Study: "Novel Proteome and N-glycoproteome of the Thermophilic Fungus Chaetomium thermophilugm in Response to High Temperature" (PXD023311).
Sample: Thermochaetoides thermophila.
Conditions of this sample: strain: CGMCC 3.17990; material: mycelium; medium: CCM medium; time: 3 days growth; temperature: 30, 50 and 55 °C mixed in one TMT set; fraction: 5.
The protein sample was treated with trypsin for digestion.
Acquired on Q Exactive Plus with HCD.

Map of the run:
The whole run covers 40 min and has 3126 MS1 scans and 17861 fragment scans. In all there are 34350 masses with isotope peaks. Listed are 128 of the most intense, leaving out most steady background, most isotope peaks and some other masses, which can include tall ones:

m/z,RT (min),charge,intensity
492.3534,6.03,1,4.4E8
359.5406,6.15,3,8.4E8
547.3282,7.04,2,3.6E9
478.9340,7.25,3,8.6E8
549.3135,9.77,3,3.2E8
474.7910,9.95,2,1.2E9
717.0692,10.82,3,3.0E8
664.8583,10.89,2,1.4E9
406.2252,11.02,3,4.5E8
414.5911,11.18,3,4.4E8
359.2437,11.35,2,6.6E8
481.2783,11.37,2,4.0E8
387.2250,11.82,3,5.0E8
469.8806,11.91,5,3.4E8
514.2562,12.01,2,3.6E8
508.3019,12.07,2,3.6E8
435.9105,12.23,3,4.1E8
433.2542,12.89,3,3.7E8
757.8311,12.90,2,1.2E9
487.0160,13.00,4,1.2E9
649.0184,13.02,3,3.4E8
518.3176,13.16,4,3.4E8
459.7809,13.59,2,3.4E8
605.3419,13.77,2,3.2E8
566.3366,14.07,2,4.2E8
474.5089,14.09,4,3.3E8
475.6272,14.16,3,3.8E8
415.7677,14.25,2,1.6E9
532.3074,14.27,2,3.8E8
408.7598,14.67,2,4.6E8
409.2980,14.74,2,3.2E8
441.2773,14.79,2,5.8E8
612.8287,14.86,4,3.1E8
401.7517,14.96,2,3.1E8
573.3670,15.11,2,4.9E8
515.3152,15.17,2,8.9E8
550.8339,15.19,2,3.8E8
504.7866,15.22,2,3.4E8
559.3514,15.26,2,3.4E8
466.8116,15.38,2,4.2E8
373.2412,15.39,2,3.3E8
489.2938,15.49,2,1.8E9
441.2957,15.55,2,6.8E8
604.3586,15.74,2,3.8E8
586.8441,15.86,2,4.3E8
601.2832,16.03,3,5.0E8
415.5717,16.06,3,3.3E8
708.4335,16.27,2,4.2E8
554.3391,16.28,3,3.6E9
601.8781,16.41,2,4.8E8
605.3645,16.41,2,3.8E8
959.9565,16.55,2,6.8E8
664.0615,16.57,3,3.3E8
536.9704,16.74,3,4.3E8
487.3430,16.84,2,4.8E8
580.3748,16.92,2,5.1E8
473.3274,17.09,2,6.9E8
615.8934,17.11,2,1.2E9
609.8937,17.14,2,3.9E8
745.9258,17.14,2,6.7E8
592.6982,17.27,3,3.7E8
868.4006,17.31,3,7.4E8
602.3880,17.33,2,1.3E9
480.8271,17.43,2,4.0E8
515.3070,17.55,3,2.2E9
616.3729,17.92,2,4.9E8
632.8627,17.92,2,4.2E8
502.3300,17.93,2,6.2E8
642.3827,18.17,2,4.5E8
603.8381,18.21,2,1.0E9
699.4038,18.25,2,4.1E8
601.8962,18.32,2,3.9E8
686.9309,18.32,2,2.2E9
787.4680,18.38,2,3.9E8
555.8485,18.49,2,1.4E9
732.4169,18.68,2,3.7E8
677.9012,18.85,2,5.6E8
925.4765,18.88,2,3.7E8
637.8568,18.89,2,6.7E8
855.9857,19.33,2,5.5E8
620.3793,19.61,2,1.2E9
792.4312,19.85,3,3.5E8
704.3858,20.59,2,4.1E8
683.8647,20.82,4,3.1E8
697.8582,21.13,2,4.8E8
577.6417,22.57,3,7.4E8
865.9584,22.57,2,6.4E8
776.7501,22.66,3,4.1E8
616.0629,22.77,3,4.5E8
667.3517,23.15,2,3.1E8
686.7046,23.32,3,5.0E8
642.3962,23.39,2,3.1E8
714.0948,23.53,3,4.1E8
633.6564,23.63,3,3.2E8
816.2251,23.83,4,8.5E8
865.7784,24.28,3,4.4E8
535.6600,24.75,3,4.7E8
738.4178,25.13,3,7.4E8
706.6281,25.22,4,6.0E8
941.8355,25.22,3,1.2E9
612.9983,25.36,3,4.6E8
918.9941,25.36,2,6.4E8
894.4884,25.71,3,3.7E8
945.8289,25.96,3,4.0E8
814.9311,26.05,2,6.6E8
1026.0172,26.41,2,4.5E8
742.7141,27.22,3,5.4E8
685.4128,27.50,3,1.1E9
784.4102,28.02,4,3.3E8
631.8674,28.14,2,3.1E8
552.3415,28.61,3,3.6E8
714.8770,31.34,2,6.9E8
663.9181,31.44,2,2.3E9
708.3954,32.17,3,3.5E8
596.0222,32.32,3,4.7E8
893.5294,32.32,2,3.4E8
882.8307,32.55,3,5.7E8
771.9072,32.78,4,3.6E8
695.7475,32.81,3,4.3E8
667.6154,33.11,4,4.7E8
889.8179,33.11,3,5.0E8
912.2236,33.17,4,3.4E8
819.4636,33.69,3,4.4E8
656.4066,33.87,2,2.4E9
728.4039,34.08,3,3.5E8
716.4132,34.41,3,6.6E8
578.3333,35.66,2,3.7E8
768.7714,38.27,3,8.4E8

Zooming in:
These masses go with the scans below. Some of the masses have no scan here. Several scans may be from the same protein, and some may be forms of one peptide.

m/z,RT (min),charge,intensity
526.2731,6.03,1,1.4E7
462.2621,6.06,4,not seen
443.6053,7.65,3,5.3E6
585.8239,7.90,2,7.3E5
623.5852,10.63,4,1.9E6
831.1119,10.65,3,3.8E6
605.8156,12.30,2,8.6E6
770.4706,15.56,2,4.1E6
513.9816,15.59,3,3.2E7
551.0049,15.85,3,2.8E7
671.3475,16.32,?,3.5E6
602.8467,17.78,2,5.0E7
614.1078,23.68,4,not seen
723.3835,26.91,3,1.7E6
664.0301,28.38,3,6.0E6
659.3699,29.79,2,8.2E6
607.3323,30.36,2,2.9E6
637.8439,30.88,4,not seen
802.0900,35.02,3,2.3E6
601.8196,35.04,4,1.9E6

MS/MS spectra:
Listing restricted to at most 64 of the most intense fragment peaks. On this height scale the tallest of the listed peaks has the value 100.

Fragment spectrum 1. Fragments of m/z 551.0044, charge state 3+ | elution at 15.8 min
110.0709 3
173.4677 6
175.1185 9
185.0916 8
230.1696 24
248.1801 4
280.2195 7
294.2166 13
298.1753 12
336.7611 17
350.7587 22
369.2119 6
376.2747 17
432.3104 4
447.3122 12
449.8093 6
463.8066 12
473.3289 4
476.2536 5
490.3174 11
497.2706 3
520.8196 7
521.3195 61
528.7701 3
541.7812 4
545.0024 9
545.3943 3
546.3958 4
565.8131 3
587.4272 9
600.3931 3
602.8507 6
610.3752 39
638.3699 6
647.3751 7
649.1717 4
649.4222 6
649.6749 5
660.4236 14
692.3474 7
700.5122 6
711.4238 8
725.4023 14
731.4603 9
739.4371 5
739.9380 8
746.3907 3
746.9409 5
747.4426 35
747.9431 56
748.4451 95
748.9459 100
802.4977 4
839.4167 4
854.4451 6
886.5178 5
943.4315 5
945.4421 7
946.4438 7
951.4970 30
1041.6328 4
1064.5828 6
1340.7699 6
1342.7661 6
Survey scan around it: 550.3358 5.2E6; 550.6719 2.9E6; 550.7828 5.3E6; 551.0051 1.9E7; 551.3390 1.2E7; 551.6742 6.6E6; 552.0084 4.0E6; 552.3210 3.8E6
Peptide: (tmt)-K(tmt)LPEDYAK(tmt)
Confidence in the match: 99%
From: Eukaryotic translation initiation factor 3 subunit A (TIF32, G0SHB1, Chaetomium thermophilum)
Matched peaks:
376.2747: y1+
447.3122: y2+
610.3752: y3+
725.4023: y4+
854.4451: y5+
951.4970: y6+
476.2536: y6++
1064.5828: y7+
587.4272: b1+
294.2166: b1++
700.5122: b2+
350.7587: b2++
463.8066: b4++
1041.6328: b5+
521.3195: b5++
602.8507: b6++
638.3699: b7++
545.0024: precursor-H2O+++
230.1696: cleaved tag

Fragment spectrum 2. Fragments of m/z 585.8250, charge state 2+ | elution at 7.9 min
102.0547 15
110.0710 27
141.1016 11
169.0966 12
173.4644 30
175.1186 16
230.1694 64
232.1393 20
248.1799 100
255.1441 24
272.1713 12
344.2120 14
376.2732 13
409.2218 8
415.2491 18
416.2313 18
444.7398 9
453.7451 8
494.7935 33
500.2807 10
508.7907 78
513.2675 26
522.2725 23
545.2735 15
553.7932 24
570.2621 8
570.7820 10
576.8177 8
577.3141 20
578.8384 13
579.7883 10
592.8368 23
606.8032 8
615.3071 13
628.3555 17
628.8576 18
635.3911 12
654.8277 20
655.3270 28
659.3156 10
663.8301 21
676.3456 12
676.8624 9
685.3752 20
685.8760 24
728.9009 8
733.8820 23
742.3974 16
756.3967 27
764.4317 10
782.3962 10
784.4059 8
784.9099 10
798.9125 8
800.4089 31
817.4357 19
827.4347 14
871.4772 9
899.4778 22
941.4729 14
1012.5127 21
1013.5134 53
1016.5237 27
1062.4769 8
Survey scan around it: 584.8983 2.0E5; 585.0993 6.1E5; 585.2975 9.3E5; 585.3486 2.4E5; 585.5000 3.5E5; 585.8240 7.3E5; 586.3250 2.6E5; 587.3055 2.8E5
Peptide: (tmt)-NAPNSSVPR
Confidence in the match: 98%
From: J domain-containing protein (CTHT_0068360, G0SH18, Chaetomium thermophilum)
Matched peaks:
175.1186: y1+
272.1713: y2+
756.3967: y7+
827.4347: y8+
344.2120: b1+
415.2491: b2+
800.4089: b6+
899.4778: b7+
255.1441: y2-NH3+
782.3962: b6-H2O+
871.4772: a7+
576.8177: precursor-H2O++
577.3141: precursor-NH3++
230.1694: cleaved tag

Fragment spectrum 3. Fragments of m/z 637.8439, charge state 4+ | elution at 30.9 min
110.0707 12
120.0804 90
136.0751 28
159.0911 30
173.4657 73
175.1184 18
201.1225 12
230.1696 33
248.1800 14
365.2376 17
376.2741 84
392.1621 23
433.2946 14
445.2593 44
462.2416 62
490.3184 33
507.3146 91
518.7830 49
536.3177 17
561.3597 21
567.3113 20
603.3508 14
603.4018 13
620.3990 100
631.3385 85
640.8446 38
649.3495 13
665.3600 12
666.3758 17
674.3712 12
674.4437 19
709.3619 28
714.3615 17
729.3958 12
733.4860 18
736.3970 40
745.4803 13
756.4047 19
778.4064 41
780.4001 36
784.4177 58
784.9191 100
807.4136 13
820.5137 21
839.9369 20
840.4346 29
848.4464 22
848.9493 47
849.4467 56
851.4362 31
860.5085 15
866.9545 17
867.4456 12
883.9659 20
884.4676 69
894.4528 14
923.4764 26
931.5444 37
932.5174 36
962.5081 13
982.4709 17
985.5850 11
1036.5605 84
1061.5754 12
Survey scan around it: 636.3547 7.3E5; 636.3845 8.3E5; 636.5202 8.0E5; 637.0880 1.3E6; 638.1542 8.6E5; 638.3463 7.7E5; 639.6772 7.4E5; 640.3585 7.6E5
Peptide: (tmt)-AHIDQELPFM(ox)ATESILMK(tmt)
Confidence in the match: 99%
From: Adenylosuccinate lyase (CTHT_0024020, G0S543, Chaetomium thermophilum)
Matched peaks:
376.2741: y1+
507.3146: y2+
620.3990: y3+
733.4860: y4+
820.5137: y5+
666.3758: b4+
923.4764: b6+
462.2416: b6++
1036.5605: b7+
518.7830: b7++
567.3113: b8++
640.8446: b9++
714.3615: b10++
931.5444: y6-H2O+
392.1621: int(PFM(ox))
110.0707: imm(H)
120.0804: imm(F)
230.1696: cleaved tag

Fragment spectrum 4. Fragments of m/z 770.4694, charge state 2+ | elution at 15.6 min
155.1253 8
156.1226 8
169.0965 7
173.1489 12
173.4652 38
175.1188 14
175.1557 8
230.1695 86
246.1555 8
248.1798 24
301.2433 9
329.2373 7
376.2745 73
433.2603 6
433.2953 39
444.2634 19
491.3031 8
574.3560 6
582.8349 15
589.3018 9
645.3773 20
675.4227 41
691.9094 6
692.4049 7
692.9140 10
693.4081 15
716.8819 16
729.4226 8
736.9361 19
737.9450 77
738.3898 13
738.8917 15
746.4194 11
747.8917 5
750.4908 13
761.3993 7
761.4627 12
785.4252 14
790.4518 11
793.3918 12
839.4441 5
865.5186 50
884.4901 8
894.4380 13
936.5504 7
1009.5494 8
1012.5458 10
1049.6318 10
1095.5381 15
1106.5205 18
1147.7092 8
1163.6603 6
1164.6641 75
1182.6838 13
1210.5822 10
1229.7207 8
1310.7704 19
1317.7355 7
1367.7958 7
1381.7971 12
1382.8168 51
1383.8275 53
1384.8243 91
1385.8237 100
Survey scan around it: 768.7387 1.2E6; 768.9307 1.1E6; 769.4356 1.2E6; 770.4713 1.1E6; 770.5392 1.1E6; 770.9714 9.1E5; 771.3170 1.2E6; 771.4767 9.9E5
Peptide: (tmt)-YK(tmt)DALDK(tmt)
Confidence in the match: 99%
From: Adenylosuccinate lyase (CTHT_0024020, G0S543, Chaetomium thermophilum)
Matched peaks:
376.2745: y1+
491.3031: y2+
675.4227: y4+
790.4518: y5+
1147.7092: y6+
574.3560: y6++
750.4908: b2+
865.5186: b3+
936.5504: b4+
1049.6318: b5+
1164.6641: b6+
582.8349: b6++
761.4627: precursor-H2O++
230.1695: cleaved tag
Likely co-fragmented peptide: (tmt)-VDGYETPDGK(tmt), charge 2, m/z 769.91; its peaks: y2+ 433.2953, b2+ 444.2634, y4+ 645.3773, y5+ 746.4194, b5+ 793.3918, b6+ 894.4380, b8+ 1106.5205, y9+ 1210.5822

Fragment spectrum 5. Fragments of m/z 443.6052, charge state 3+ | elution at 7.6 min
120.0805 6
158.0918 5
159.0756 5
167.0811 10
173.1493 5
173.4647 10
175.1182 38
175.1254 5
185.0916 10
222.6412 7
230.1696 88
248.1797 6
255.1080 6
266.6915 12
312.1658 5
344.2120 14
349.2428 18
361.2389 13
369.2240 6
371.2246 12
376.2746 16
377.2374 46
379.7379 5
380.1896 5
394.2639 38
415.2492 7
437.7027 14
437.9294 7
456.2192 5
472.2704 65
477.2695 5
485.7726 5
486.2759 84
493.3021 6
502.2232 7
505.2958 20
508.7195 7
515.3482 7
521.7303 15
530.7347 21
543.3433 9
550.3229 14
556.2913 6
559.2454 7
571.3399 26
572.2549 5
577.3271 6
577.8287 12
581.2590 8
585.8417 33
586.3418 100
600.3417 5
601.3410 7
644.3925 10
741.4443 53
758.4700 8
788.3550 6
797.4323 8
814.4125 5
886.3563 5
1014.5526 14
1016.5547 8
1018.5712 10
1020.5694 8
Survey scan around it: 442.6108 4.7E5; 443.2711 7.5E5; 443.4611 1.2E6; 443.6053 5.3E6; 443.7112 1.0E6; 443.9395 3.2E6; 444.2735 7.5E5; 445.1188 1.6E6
Peptide: (tmt)-NQVPERK(tmt)
Confidence in the match: 95%
From: Cytochrome c oxidase subunit 4, mitochondrial (CTHT_0072400, G0SFW7, Chaetomium thermophilum)
Matched peaks:
376.2746: y1+
266.6915: y2++
758.4700: y4+
379.7379: y4++
493.3021: y6++
344.2120: b1+
472.2704: b2+
571.3399: b3+
797.4323: b5+
477.2695: b6++
515.3482: y2-NH3+
644.3925: y3-NH3+
741.4443: y4-NH3+
371.2246: y4-NH3++
543.3433: a3+
437.9294: precursor-NH3+++
230.1696: cleaved tag

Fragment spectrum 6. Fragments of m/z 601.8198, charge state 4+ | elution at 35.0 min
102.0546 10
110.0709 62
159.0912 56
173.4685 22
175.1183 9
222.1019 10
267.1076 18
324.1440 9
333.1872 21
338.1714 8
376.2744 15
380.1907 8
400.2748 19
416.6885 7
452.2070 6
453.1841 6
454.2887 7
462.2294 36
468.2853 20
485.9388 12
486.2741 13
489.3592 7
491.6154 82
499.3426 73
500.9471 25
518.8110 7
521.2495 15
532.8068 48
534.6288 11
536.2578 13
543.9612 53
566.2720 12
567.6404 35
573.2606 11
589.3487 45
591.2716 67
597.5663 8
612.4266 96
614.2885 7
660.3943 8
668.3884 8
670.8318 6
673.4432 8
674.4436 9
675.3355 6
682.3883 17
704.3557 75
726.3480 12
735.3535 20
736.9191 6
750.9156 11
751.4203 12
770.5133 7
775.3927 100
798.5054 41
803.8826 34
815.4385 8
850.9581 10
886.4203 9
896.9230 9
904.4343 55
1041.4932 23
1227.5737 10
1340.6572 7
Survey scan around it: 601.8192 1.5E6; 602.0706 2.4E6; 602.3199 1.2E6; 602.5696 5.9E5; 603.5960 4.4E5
Peptide: (tmt)-VAVLWHELWHEALEEASR
Confidence in the match: 99%
From: Serine/threonine-protein kinase TOR (CTHT_0046380, G0S9M0, Chaetomium thermophilum)
Matched peaks:
175.1183: y1+
333.1872: y3+
462.2294: y4+
591.2716: y5+
704.3557: y6+
775.3927: y7+
904.4343: y8+
1041.4932: y9+
521.2495: y9++
1227.5737: y10+
614.2885: y10++
1340.6572: y11+
670.8318: y11++
735.3535: y12++
803.8826: y13++
536.2578: y13+++
896.9230: y14++
400.2748: b2+
499.3426: b3+
612.4266: b4+
798.5054: b5+
468.2853: b6++
532.8068: b7++
589.3487: b8++
682.3883: b9++
750.9156: b10++
500.9471: b10+++
815.4385: b11++
543.9612: b11+++
850.9581: b12++
567.6404: b12+++
573.2606: y5-H2O+
886.4203: y8-H2O+
726.3480: y12-H2O++
770.5133: a5+
597.5663: precursor-NH3++++
267.1076: int(HE)
324.1440: int(WH)
380.1907: int(HEL)
453.1841: int(WHE)
566.2720: int(LWHE)
102.0546: imm(E)
110.0709: imm(H)
159.0912: imm(W)
751.4203: b10++ isotope

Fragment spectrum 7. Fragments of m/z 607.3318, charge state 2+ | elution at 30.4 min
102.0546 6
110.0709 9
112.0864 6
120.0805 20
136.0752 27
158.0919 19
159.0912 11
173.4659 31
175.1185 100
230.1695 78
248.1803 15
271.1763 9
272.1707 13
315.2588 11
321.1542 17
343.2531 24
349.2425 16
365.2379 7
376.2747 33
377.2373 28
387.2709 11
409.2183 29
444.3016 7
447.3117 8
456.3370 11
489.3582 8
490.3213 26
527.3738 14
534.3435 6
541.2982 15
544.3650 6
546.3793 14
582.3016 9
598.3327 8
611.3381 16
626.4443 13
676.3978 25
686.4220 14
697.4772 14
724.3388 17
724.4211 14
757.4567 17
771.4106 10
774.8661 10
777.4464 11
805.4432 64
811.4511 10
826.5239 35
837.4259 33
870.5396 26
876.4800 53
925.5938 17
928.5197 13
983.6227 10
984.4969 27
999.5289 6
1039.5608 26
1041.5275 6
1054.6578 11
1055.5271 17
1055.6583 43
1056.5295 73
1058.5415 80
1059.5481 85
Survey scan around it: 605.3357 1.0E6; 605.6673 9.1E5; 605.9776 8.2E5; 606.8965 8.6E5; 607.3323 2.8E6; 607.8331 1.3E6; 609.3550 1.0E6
Peptide: (tmt)-FLWEAYR
Confidence in the match: 99%
From: Eukaryotic translation initiation factor 3 subunit A (TIF32, G0SHB1, Chaetomium thermophilum)
Matched peaks:
175.1185: y1+
409.2183: y3+
724.3388: y5+
837.4259: y6+
377.2373: b1+
490.3213: b2+
676.3978: b3+
805.4432: b4+
876.4800: b5+
158.0919: y1-NH3+
321.1542: y2-NH3+
349.2425: a1+
777.4464: a4+
102.0546: imm(E)
112.0864: imm(R-NH3)
120.0805: imm(F)
136.0752: imm(Y)
159.0912: imm(W)
230.1695: cleaved tag
Likely co-fragmented peptide: (tmt)-LLAVAEVIR, charge 2, m/z 606.90; its peaks: y3+ 387.2709, b2+ 456.3370, b3+ 527.3738, b4+ 626.4443, y6+ 686.4220, b5+ 697.4772, y7+ 757.4567, b6+ 826.5239, y8+ 870.5396, b7+ 925.5938

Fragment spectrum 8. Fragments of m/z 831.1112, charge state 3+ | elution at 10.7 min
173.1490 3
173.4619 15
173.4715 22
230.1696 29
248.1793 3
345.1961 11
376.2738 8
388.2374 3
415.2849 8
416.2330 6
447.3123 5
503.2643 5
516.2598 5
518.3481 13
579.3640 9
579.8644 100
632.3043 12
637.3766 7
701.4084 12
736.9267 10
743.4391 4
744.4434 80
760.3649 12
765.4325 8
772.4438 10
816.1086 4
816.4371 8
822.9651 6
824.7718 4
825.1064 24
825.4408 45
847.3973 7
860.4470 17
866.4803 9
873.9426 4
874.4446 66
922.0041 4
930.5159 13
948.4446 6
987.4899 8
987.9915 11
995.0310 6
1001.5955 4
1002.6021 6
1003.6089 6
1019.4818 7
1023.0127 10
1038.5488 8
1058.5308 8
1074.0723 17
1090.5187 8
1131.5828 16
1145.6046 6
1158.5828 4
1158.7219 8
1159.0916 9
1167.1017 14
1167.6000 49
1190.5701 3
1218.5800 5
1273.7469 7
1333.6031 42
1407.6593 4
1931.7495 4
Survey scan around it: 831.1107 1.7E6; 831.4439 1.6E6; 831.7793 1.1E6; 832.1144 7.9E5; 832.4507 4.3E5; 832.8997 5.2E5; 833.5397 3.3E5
Peptide: (tmt)-DASEQSTAAQDGK(tmt)PEAAK(tmt)
Confidence in the match: 99%
From: tRNA pseudouridine synthase 1 (CTHT_0021520, G0S3J9, Chaetomium thermophilum)
Matched peaks:
376.2738: y1+
447.3123: y2+
518.3481: y3+
744.4434: y5+
1158.7219: y7+
579.8644: y7++
1273.7469: y8+
637.3766: y8++
701.4084: y9++
736.9267: y10++
772.4438: y11++
822.9651: y12++
866.4803: y13++
930.5159: y14++
995.0310: y15++
1038.5488: y16++
1074.0723: y17++
345.1961: b1+
416.2330: b2+
503.2643: b3+
632.3043: b4+
760.3649: b5+
847.3973: b6+
948.4446: b7+
1019.4818: b8+
1090.5187: b9+
1218.5800: b10+
1333.6031: b11+
874.4446: b13++
987.4899: b15++
1023.0127: b16++
1058.5308: b17++
922.0041: y14-NH3++
388.2374: a2+
825.1064: precursor-H2O+++
825.4408: precursor-NH3+++
415.2849: int(GK(tmt))
230.1696: cleaved tag
987.9915: b15++ isotope

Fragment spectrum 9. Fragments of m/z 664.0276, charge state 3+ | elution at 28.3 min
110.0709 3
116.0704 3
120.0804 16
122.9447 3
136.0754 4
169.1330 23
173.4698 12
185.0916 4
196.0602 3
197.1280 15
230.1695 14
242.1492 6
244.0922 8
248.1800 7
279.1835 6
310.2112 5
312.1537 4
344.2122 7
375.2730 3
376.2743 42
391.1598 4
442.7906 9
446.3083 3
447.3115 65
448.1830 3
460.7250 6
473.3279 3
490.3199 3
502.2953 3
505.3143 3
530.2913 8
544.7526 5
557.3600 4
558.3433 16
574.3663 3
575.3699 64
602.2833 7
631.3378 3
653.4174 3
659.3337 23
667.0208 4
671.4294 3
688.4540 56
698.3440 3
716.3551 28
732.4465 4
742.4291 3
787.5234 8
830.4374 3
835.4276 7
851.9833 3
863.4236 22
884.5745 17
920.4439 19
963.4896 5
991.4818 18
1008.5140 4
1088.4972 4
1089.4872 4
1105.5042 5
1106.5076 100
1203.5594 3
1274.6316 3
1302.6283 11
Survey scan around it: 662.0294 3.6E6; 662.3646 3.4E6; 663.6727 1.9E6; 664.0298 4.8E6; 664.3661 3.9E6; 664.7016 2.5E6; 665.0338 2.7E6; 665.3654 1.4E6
Peptide: (tmt)-NWEGFGADPVLQAK(tmt)
Confidence in the match: 99%
From: beta-glucosidase (CTHT_0065450, G0SG87, Chaetomium thermophilum)
Matched peaks:
376.2743: y1+
447.3115: y2+
575.3699: y3+
688.4540: y4+
787.5234: y5+
884.5745: y6+
442.7906: y6++
344.2122: b1+
530.2913: b2+
659.3337: b3+
716.3551: b4+
863.4236: b5+
920.4439: b6+
991.4818: b7+
1106.5076: b8+
1203.5594: b9+
1302.6283: b10+
557.3600: y3-H2O+
558.3433: y3-NH3+
671.4294: y4-NH3+
698.3440: b4-H2O+
1088.4972: b8-H2O+
1089.4872: b8-NH3+
502.2953: a2+
631.3378: a3+
835.4276: a5+
963.4896: a7+
1274.6316: a10+
169.1330: int(PV-CO)
197.1280: int(PV)
242.1492: int(LQ)
244.0922: int(GAD)
310.2112: int(PVL)
312.1537: int(DPV)
391.1598: int(EGFG)
120.0804: imm(F)
230.1695: cleaved tag

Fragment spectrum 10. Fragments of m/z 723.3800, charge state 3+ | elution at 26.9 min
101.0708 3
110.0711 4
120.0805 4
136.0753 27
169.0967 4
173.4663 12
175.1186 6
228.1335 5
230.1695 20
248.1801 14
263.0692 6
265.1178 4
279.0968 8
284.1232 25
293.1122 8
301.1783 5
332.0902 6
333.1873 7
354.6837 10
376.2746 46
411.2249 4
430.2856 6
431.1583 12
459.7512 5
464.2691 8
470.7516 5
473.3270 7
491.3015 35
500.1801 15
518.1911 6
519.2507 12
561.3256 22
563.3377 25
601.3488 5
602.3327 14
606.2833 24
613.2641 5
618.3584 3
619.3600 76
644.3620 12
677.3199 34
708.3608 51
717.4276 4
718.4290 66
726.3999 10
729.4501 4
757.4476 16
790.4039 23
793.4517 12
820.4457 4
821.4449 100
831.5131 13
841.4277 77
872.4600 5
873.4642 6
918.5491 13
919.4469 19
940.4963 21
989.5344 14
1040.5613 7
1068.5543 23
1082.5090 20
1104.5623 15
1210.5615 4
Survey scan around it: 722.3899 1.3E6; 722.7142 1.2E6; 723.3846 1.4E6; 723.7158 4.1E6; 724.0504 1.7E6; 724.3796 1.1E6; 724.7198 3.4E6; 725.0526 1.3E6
Peptide: no peptide assigned

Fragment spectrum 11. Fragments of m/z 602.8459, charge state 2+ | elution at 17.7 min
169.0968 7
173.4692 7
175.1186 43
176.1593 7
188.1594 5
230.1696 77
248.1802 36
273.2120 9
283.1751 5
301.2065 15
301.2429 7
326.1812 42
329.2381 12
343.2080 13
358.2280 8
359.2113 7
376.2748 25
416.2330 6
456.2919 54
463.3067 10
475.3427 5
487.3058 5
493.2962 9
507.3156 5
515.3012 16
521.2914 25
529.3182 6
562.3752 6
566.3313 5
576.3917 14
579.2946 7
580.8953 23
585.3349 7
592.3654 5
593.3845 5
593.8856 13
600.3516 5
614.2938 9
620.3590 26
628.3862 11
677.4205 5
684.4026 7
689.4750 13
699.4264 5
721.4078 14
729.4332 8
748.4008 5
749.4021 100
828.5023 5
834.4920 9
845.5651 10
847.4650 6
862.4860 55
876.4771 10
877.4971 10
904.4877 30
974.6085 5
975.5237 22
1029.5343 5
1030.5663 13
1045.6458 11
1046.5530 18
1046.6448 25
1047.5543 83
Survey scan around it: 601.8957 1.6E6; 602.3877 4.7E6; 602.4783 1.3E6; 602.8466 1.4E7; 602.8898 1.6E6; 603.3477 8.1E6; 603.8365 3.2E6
Peptide: (tmt)-AGYVELPAR
Confidence in the match: 99%
From: Aminopeptidase-like protein (CTHT_0065300, G0SG74, Chaetomium thermophilum)
Matched peaks:
175.1186: y1+
343.2080: y3+
456.2919: y4+
585.3349: y5+
684.4026: y6+
847.4650: y7+
904.4877: y8+
301.2065: b1+
358.2280: b2+
521.2914: b3+
620.3590: b4+
749.4021: b5+
862.4860: b6+
1030.5663: b8+
326.1812: y3-NH3+
273.2120: a1+
493.2962: a3+
592.3654: a4+
721.4078: a5+
834.4920: a6+
169.0968: int(PA)
230.1696: cleaved tag
Likely co-fragmented peptide: (tmt)-EGVITVK(tmt), charge 2, m/z 602.39; its peaks: y1+ 376.2748, b2+ 416.2330, y2+ 475.3427, b3+ 515.3012, y3+ 576.3917, b4+ 628.3862, y4+ 689.4750, b5+ 729.4332, b6+ 828.5023, y6+ 845.5651

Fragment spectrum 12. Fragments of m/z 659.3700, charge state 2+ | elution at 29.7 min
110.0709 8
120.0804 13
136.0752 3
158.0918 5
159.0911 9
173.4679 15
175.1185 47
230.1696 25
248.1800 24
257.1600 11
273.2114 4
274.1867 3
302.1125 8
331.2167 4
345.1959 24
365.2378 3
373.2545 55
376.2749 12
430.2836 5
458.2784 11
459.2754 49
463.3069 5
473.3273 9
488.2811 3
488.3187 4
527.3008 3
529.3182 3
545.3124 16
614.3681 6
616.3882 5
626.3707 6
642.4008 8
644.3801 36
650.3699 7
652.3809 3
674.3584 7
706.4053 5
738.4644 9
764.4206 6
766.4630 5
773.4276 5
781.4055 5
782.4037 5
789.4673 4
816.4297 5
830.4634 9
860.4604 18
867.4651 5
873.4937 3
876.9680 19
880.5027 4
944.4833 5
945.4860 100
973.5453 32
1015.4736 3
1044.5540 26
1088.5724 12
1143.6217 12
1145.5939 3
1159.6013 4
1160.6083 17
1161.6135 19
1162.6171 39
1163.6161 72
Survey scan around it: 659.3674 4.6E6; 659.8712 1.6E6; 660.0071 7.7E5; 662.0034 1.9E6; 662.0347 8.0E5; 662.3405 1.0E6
Peptide: (tmt)-DLSVWDVVR
Confidence in the match: 99%
From: beta-glucosidase (CTHT_0065450, G0SG87, Chaetomium thermophilum)
Matched peaks:
175.1185: y1+
274.1867: y2+
373.2545: y3+
488.2811: y4+
674.3584: y5+
773.4276: y6+
860.4604: y7+
973.5453: y8+
345.1959: b1+
458.2784: b2+
545.3124: b3+
644.3801: b4+
830.4634: b5+
945.4860: b6+
1044.5540: b7+
1143.6217: b8+
158.0918: y1-NH3+
257.1600: y2-NH3+
527.3008: b3-H2O+
626.3707: b4-H2O+
430.2836: a2+
616.3882: a4+
650.3699: precursor-H2O++
302.1125: int(WD)
159.0911: imm(W)
230.1696: cleaved tag

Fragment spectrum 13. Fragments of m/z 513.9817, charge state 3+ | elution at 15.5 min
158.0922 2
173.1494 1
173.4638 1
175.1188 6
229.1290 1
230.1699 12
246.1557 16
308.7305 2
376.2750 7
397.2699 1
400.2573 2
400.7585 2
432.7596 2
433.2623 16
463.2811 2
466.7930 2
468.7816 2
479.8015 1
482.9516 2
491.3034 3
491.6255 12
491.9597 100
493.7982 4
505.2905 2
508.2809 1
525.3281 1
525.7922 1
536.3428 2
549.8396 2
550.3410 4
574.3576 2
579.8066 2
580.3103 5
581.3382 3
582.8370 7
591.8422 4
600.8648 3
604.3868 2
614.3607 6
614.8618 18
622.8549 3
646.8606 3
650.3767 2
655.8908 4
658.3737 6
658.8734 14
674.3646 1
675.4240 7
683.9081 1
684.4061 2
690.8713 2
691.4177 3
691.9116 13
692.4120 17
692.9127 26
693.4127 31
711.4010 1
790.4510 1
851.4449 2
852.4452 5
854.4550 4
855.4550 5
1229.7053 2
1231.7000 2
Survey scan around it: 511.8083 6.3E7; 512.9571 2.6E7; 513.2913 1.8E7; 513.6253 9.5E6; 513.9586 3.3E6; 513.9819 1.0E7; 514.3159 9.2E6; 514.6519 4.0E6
Same neutral mass as scan 4, at another charge and at about the same time. Shared peaks include that scan's b6++, y1+, y2+, y4+, y5+ and y6++.
Peptide: (tmt)-YK(tmt)DALDK(tmt)
Confidence in the match: 99%
From: Adenylosuccinate lyase (CTHT_0024020, G0S543, Chaetomium thermophilum)
Matched peaks:
376.2750: y1+
491.3034: y2+
246.1557: y2++
604.3868: y3+
675.4240: y4+
790.4510: y5+
574.3576: y6++
433.2623: b3++
468.7816: b4++
525.3281: b5++
582.8370: b6++
230.1699: cleaved tag

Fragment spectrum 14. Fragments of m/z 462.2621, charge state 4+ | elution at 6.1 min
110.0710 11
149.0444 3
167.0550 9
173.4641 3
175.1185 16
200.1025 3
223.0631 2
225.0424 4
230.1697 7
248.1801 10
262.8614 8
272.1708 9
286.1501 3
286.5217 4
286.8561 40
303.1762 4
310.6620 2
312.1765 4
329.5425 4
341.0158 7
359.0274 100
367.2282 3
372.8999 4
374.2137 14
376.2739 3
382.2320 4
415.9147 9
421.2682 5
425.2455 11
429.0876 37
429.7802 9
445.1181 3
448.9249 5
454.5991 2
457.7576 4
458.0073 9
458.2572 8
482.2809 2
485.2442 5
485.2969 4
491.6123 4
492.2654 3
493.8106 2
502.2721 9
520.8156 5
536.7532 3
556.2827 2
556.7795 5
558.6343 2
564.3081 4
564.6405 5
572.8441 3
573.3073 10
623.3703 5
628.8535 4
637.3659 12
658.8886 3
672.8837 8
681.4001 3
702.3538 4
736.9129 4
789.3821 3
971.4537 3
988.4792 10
Peptide: (tmt)-RK(tmt)DQASEAQAQR
Confidence in the match: 99%
From: Eukaryotic translation initiation factor 3 subunit A (TIF32, G0SHB1, Chaetomium thermophilum)
Matched peaks:
175.1185: y1+
303.1762: y2+
374.2137: y3+
502.2721: y4+
573.3073: y5+
702.3538: y6+
789.3821: y7+
988.4792: y9+
429.7802: b3++
286.8561: b3+++
493.8106: b4++
329.5425: b4+++
572.8441: b6++
382.2320: b6+++
637.3659: b7++
425.2455: b7+++
672.8837: b8++
448.9249: b8+++
736.9129: b9++
491.6123: b9+++
286.1501: y2-NH3+
485.2442: y4-NH3+
556.2827: y5-NH3+
971.4537: y9-NH3+
421.2682: b3-NH3++
485.2969: b4-NH3++
520.8156: b5-NH3++
628.8535: b7-NH3++
457.7576: precursor-H2O++++
458.0073: precursor-NH3++++
200.1025: int(QA)
230.1697: cleaved tag
458.2572: precursor-NH3++++ isotope

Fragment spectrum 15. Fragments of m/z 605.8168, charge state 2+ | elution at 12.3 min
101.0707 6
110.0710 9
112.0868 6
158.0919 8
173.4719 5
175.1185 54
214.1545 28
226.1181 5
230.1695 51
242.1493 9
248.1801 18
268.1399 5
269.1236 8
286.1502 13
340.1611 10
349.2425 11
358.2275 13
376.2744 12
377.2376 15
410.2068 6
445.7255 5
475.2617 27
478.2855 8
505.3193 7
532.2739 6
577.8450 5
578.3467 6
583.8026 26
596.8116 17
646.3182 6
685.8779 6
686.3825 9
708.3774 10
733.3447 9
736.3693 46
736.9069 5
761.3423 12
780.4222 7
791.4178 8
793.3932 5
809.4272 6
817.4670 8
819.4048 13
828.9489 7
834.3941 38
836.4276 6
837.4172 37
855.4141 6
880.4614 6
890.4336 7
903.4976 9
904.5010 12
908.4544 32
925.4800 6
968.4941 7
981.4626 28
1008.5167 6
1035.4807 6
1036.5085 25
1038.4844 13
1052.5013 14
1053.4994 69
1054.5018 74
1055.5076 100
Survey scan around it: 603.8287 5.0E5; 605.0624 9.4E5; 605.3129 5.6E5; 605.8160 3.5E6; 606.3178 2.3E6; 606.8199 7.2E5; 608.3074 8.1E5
Peptide: (tmt)-FTEETAQR
Confidence in the match: 99%
From: Serine/threonine-protein kinase TOR (CTHT_0046380, G0S9M0, Chaetomium thermophilum)
Matched peaks:
175.1185: y1+
475.2617: y4+
733.3447: y6+
834.3941: y7+
377.2376: b1+
478.2855: b2+
736.3693: b4+
837.4172: b5+
908.4544: b6+
1036.5085: b7+
158.0919: y1-NH3+
286.1502: y2-NH3+
819.4048: b5-H2O+
349.2425: a1+
708.3774: a4+
809.4272: a5+
880.4614: a6+
1008.5167: a7+
596.8116: precursor-H2O++
101.0707: imm(Q)
112.0868: imm(R-NH3)
230.1695: cleaved tag

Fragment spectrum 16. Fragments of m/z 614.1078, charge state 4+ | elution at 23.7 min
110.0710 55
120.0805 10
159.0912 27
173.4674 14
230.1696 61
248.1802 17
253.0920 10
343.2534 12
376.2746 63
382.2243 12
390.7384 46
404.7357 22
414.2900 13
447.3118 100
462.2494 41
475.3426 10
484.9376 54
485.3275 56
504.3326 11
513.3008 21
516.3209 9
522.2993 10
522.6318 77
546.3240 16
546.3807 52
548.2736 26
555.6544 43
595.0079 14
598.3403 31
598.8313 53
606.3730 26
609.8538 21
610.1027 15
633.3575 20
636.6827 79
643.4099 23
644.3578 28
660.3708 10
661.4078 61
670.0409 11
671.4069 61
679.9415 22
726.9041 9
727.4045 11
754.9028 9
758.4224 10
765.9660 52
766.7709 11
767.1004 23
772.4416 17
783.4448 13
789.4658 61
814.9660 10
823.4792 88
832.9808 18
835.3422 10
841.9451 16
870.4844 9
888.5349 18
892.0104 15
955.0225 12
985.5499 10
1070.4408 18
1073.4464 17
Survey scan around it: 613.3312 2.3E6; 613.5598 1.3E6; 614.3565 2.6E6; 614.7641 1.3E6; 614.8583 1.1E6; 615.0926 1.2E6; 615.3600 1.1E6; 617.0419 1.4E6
Peptide: (tmt)-LAAWHDGDK(tmt)LVQDVAK(tmt)
Confidence in the match: 99%
From: beta-glucosidase (CTHT_0065450, G0SG87, Chaetomium thermophilum)
Matched peaks:
376.2746: y1+
447.3118: y2+
546.3807: y3+
661.4078: y4+
789.4658: y5+
888.5349: y6+
679.9415: y8++
765.9660: y10++
823.4792: y11++
892.0104: y12++
595.0079: y12+++
343.2534: b1+
414.2900: b2+
485.3275: b3+
671.4069: b4+
404.7357: b5++
462.2494: b6++
548.2736: b8++
726.9041: b9++
484.9376: b9+++
783.4448: b10++
522.6318: b10+++
832.9808: b11++
555.6544: b11+++
598.3403: b12+++
636.6827: b13+++
772.4416: y5-NH3+
814.9660: y11-NH3++
643.4099: a4+
609.8538: precursor-NH3++++
253.0920: int(HD)
110.0710: imm(H)
159.0912: imm(W)
230.1696: cleaved tag
610.1027: precursor-NH3++++ isotope
727.4045: b9++ isotope

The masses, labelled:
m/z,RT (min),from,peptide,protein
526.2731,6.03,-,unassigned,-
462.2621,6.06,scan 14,(tmt)-RK(tmt)DQASEAQAQR,TIF32
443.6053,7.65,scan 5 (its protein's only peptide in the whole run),(tmt)-NQVPERK(tmt),"Cytochrome c oxidase subunit 4, mitochondrial (G0SFW7) (rests on one peptide)"
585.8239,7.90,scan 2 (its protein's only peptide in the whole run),(tmt)-NAPNSSVPR,J domain-containing protein (G0SH18) (rests on one peptide)
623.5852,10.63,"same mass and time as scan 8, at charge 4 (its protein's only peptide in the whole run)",(tmt)-DASEQSTAAQDGK(tmt)PEAAK(tmt),tRNA pseudouridine synthase 1 (G0S3J9) (rests on one peptide)
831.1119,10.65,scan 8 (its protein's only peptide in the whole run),(tmt)-DASEQSTAAQDGK(tmt)PEAAK(tmt),tRNA pseudouridine synthase 1 (G0S3J9) (rests on one peptide)
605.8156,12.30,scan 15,(tmt)-FTEETAQR,Serine/threonine-protein kinase TOR (G0S9M0)
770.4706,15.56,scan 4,(tmt)-YK(tmt)DALDK(tmt),Adenylosuccinate lyase (G0S543)
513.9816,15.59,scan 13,(tmt)-YK(tmt)DALDK(tmt),Adenylosuccinate lyase (G0S543)
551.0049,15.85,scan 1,(tmt)-K(tmt)LPEDYAK(tmt),TIF32
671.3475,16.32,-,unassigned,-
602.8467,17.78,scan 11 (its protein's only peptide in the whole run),(tmt)-AGYVELPAR,Aminopeptidase-like protein (G0SG74) (rests on one peptide)
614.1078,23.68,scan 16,(tmt)-LAAWHDGDK(tmt)LVQDVAK(tmt),beta-glucosidase (G0SG87)
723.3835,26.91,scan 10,unassigned,-
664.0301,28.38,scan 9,(tmt)-NWEGFGADPVLQAK(tmt),beta-glucosidase (G0SG87)
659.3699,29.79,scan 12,(tmt)-DLSVWDVVR,beta-glucosidase (G0SG87)
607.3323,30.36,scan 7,(tmt)-FLWEAYR,TIF32
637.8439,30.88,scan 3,(tmt)-AHIDQELPFM(ox)ATESILMK(tmt),Adenylosuccinate lyase (G0S543)
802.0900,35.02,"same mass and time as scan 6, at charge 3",(tmt)-VAVLWHELWHEALEEASR,Serine/threonine-protein kinase TOR (G0S9M0)
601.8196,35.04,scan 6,(tmt)-VAVLWHELWHEALEEASR,Serine/threonine-protein kinase TOR (G0S9M0)

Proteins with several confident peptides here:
- Scans 1, 7 and 14: 3 peptides of Eukaryotic translation initiation factor 3 subunit A (TIF32, G0SHB1, Chaetomium thermophilum). These scans cover residues 159-165, 610-621 and 733-740 of its 1086 residues.
- Scans 3, 4 and 13: 2 peptides of Adenylosuccinate lyase (CTHT_0024020, G0S543, Chaetomium thermophilum). These scans cover residues 367-384 and 468-474 of its 482 residues.
- Scans 6 and 15: 2 peptides of Serine/threonine-protein kinase TOR (CTHT_0046380, G0S9M0, Chaetomium thermophilum). These scans cover residues 1608-1615 and 1885-1902 of its 2440 residues.
- Scans 9, 12 and 16: 3 peptides of beta-glucosidase (CTHT_0065450, G0SG87, Chaetomium thermophilum). These scans cover residues 136-149, 493-508 and 795-803 of its 847 residues.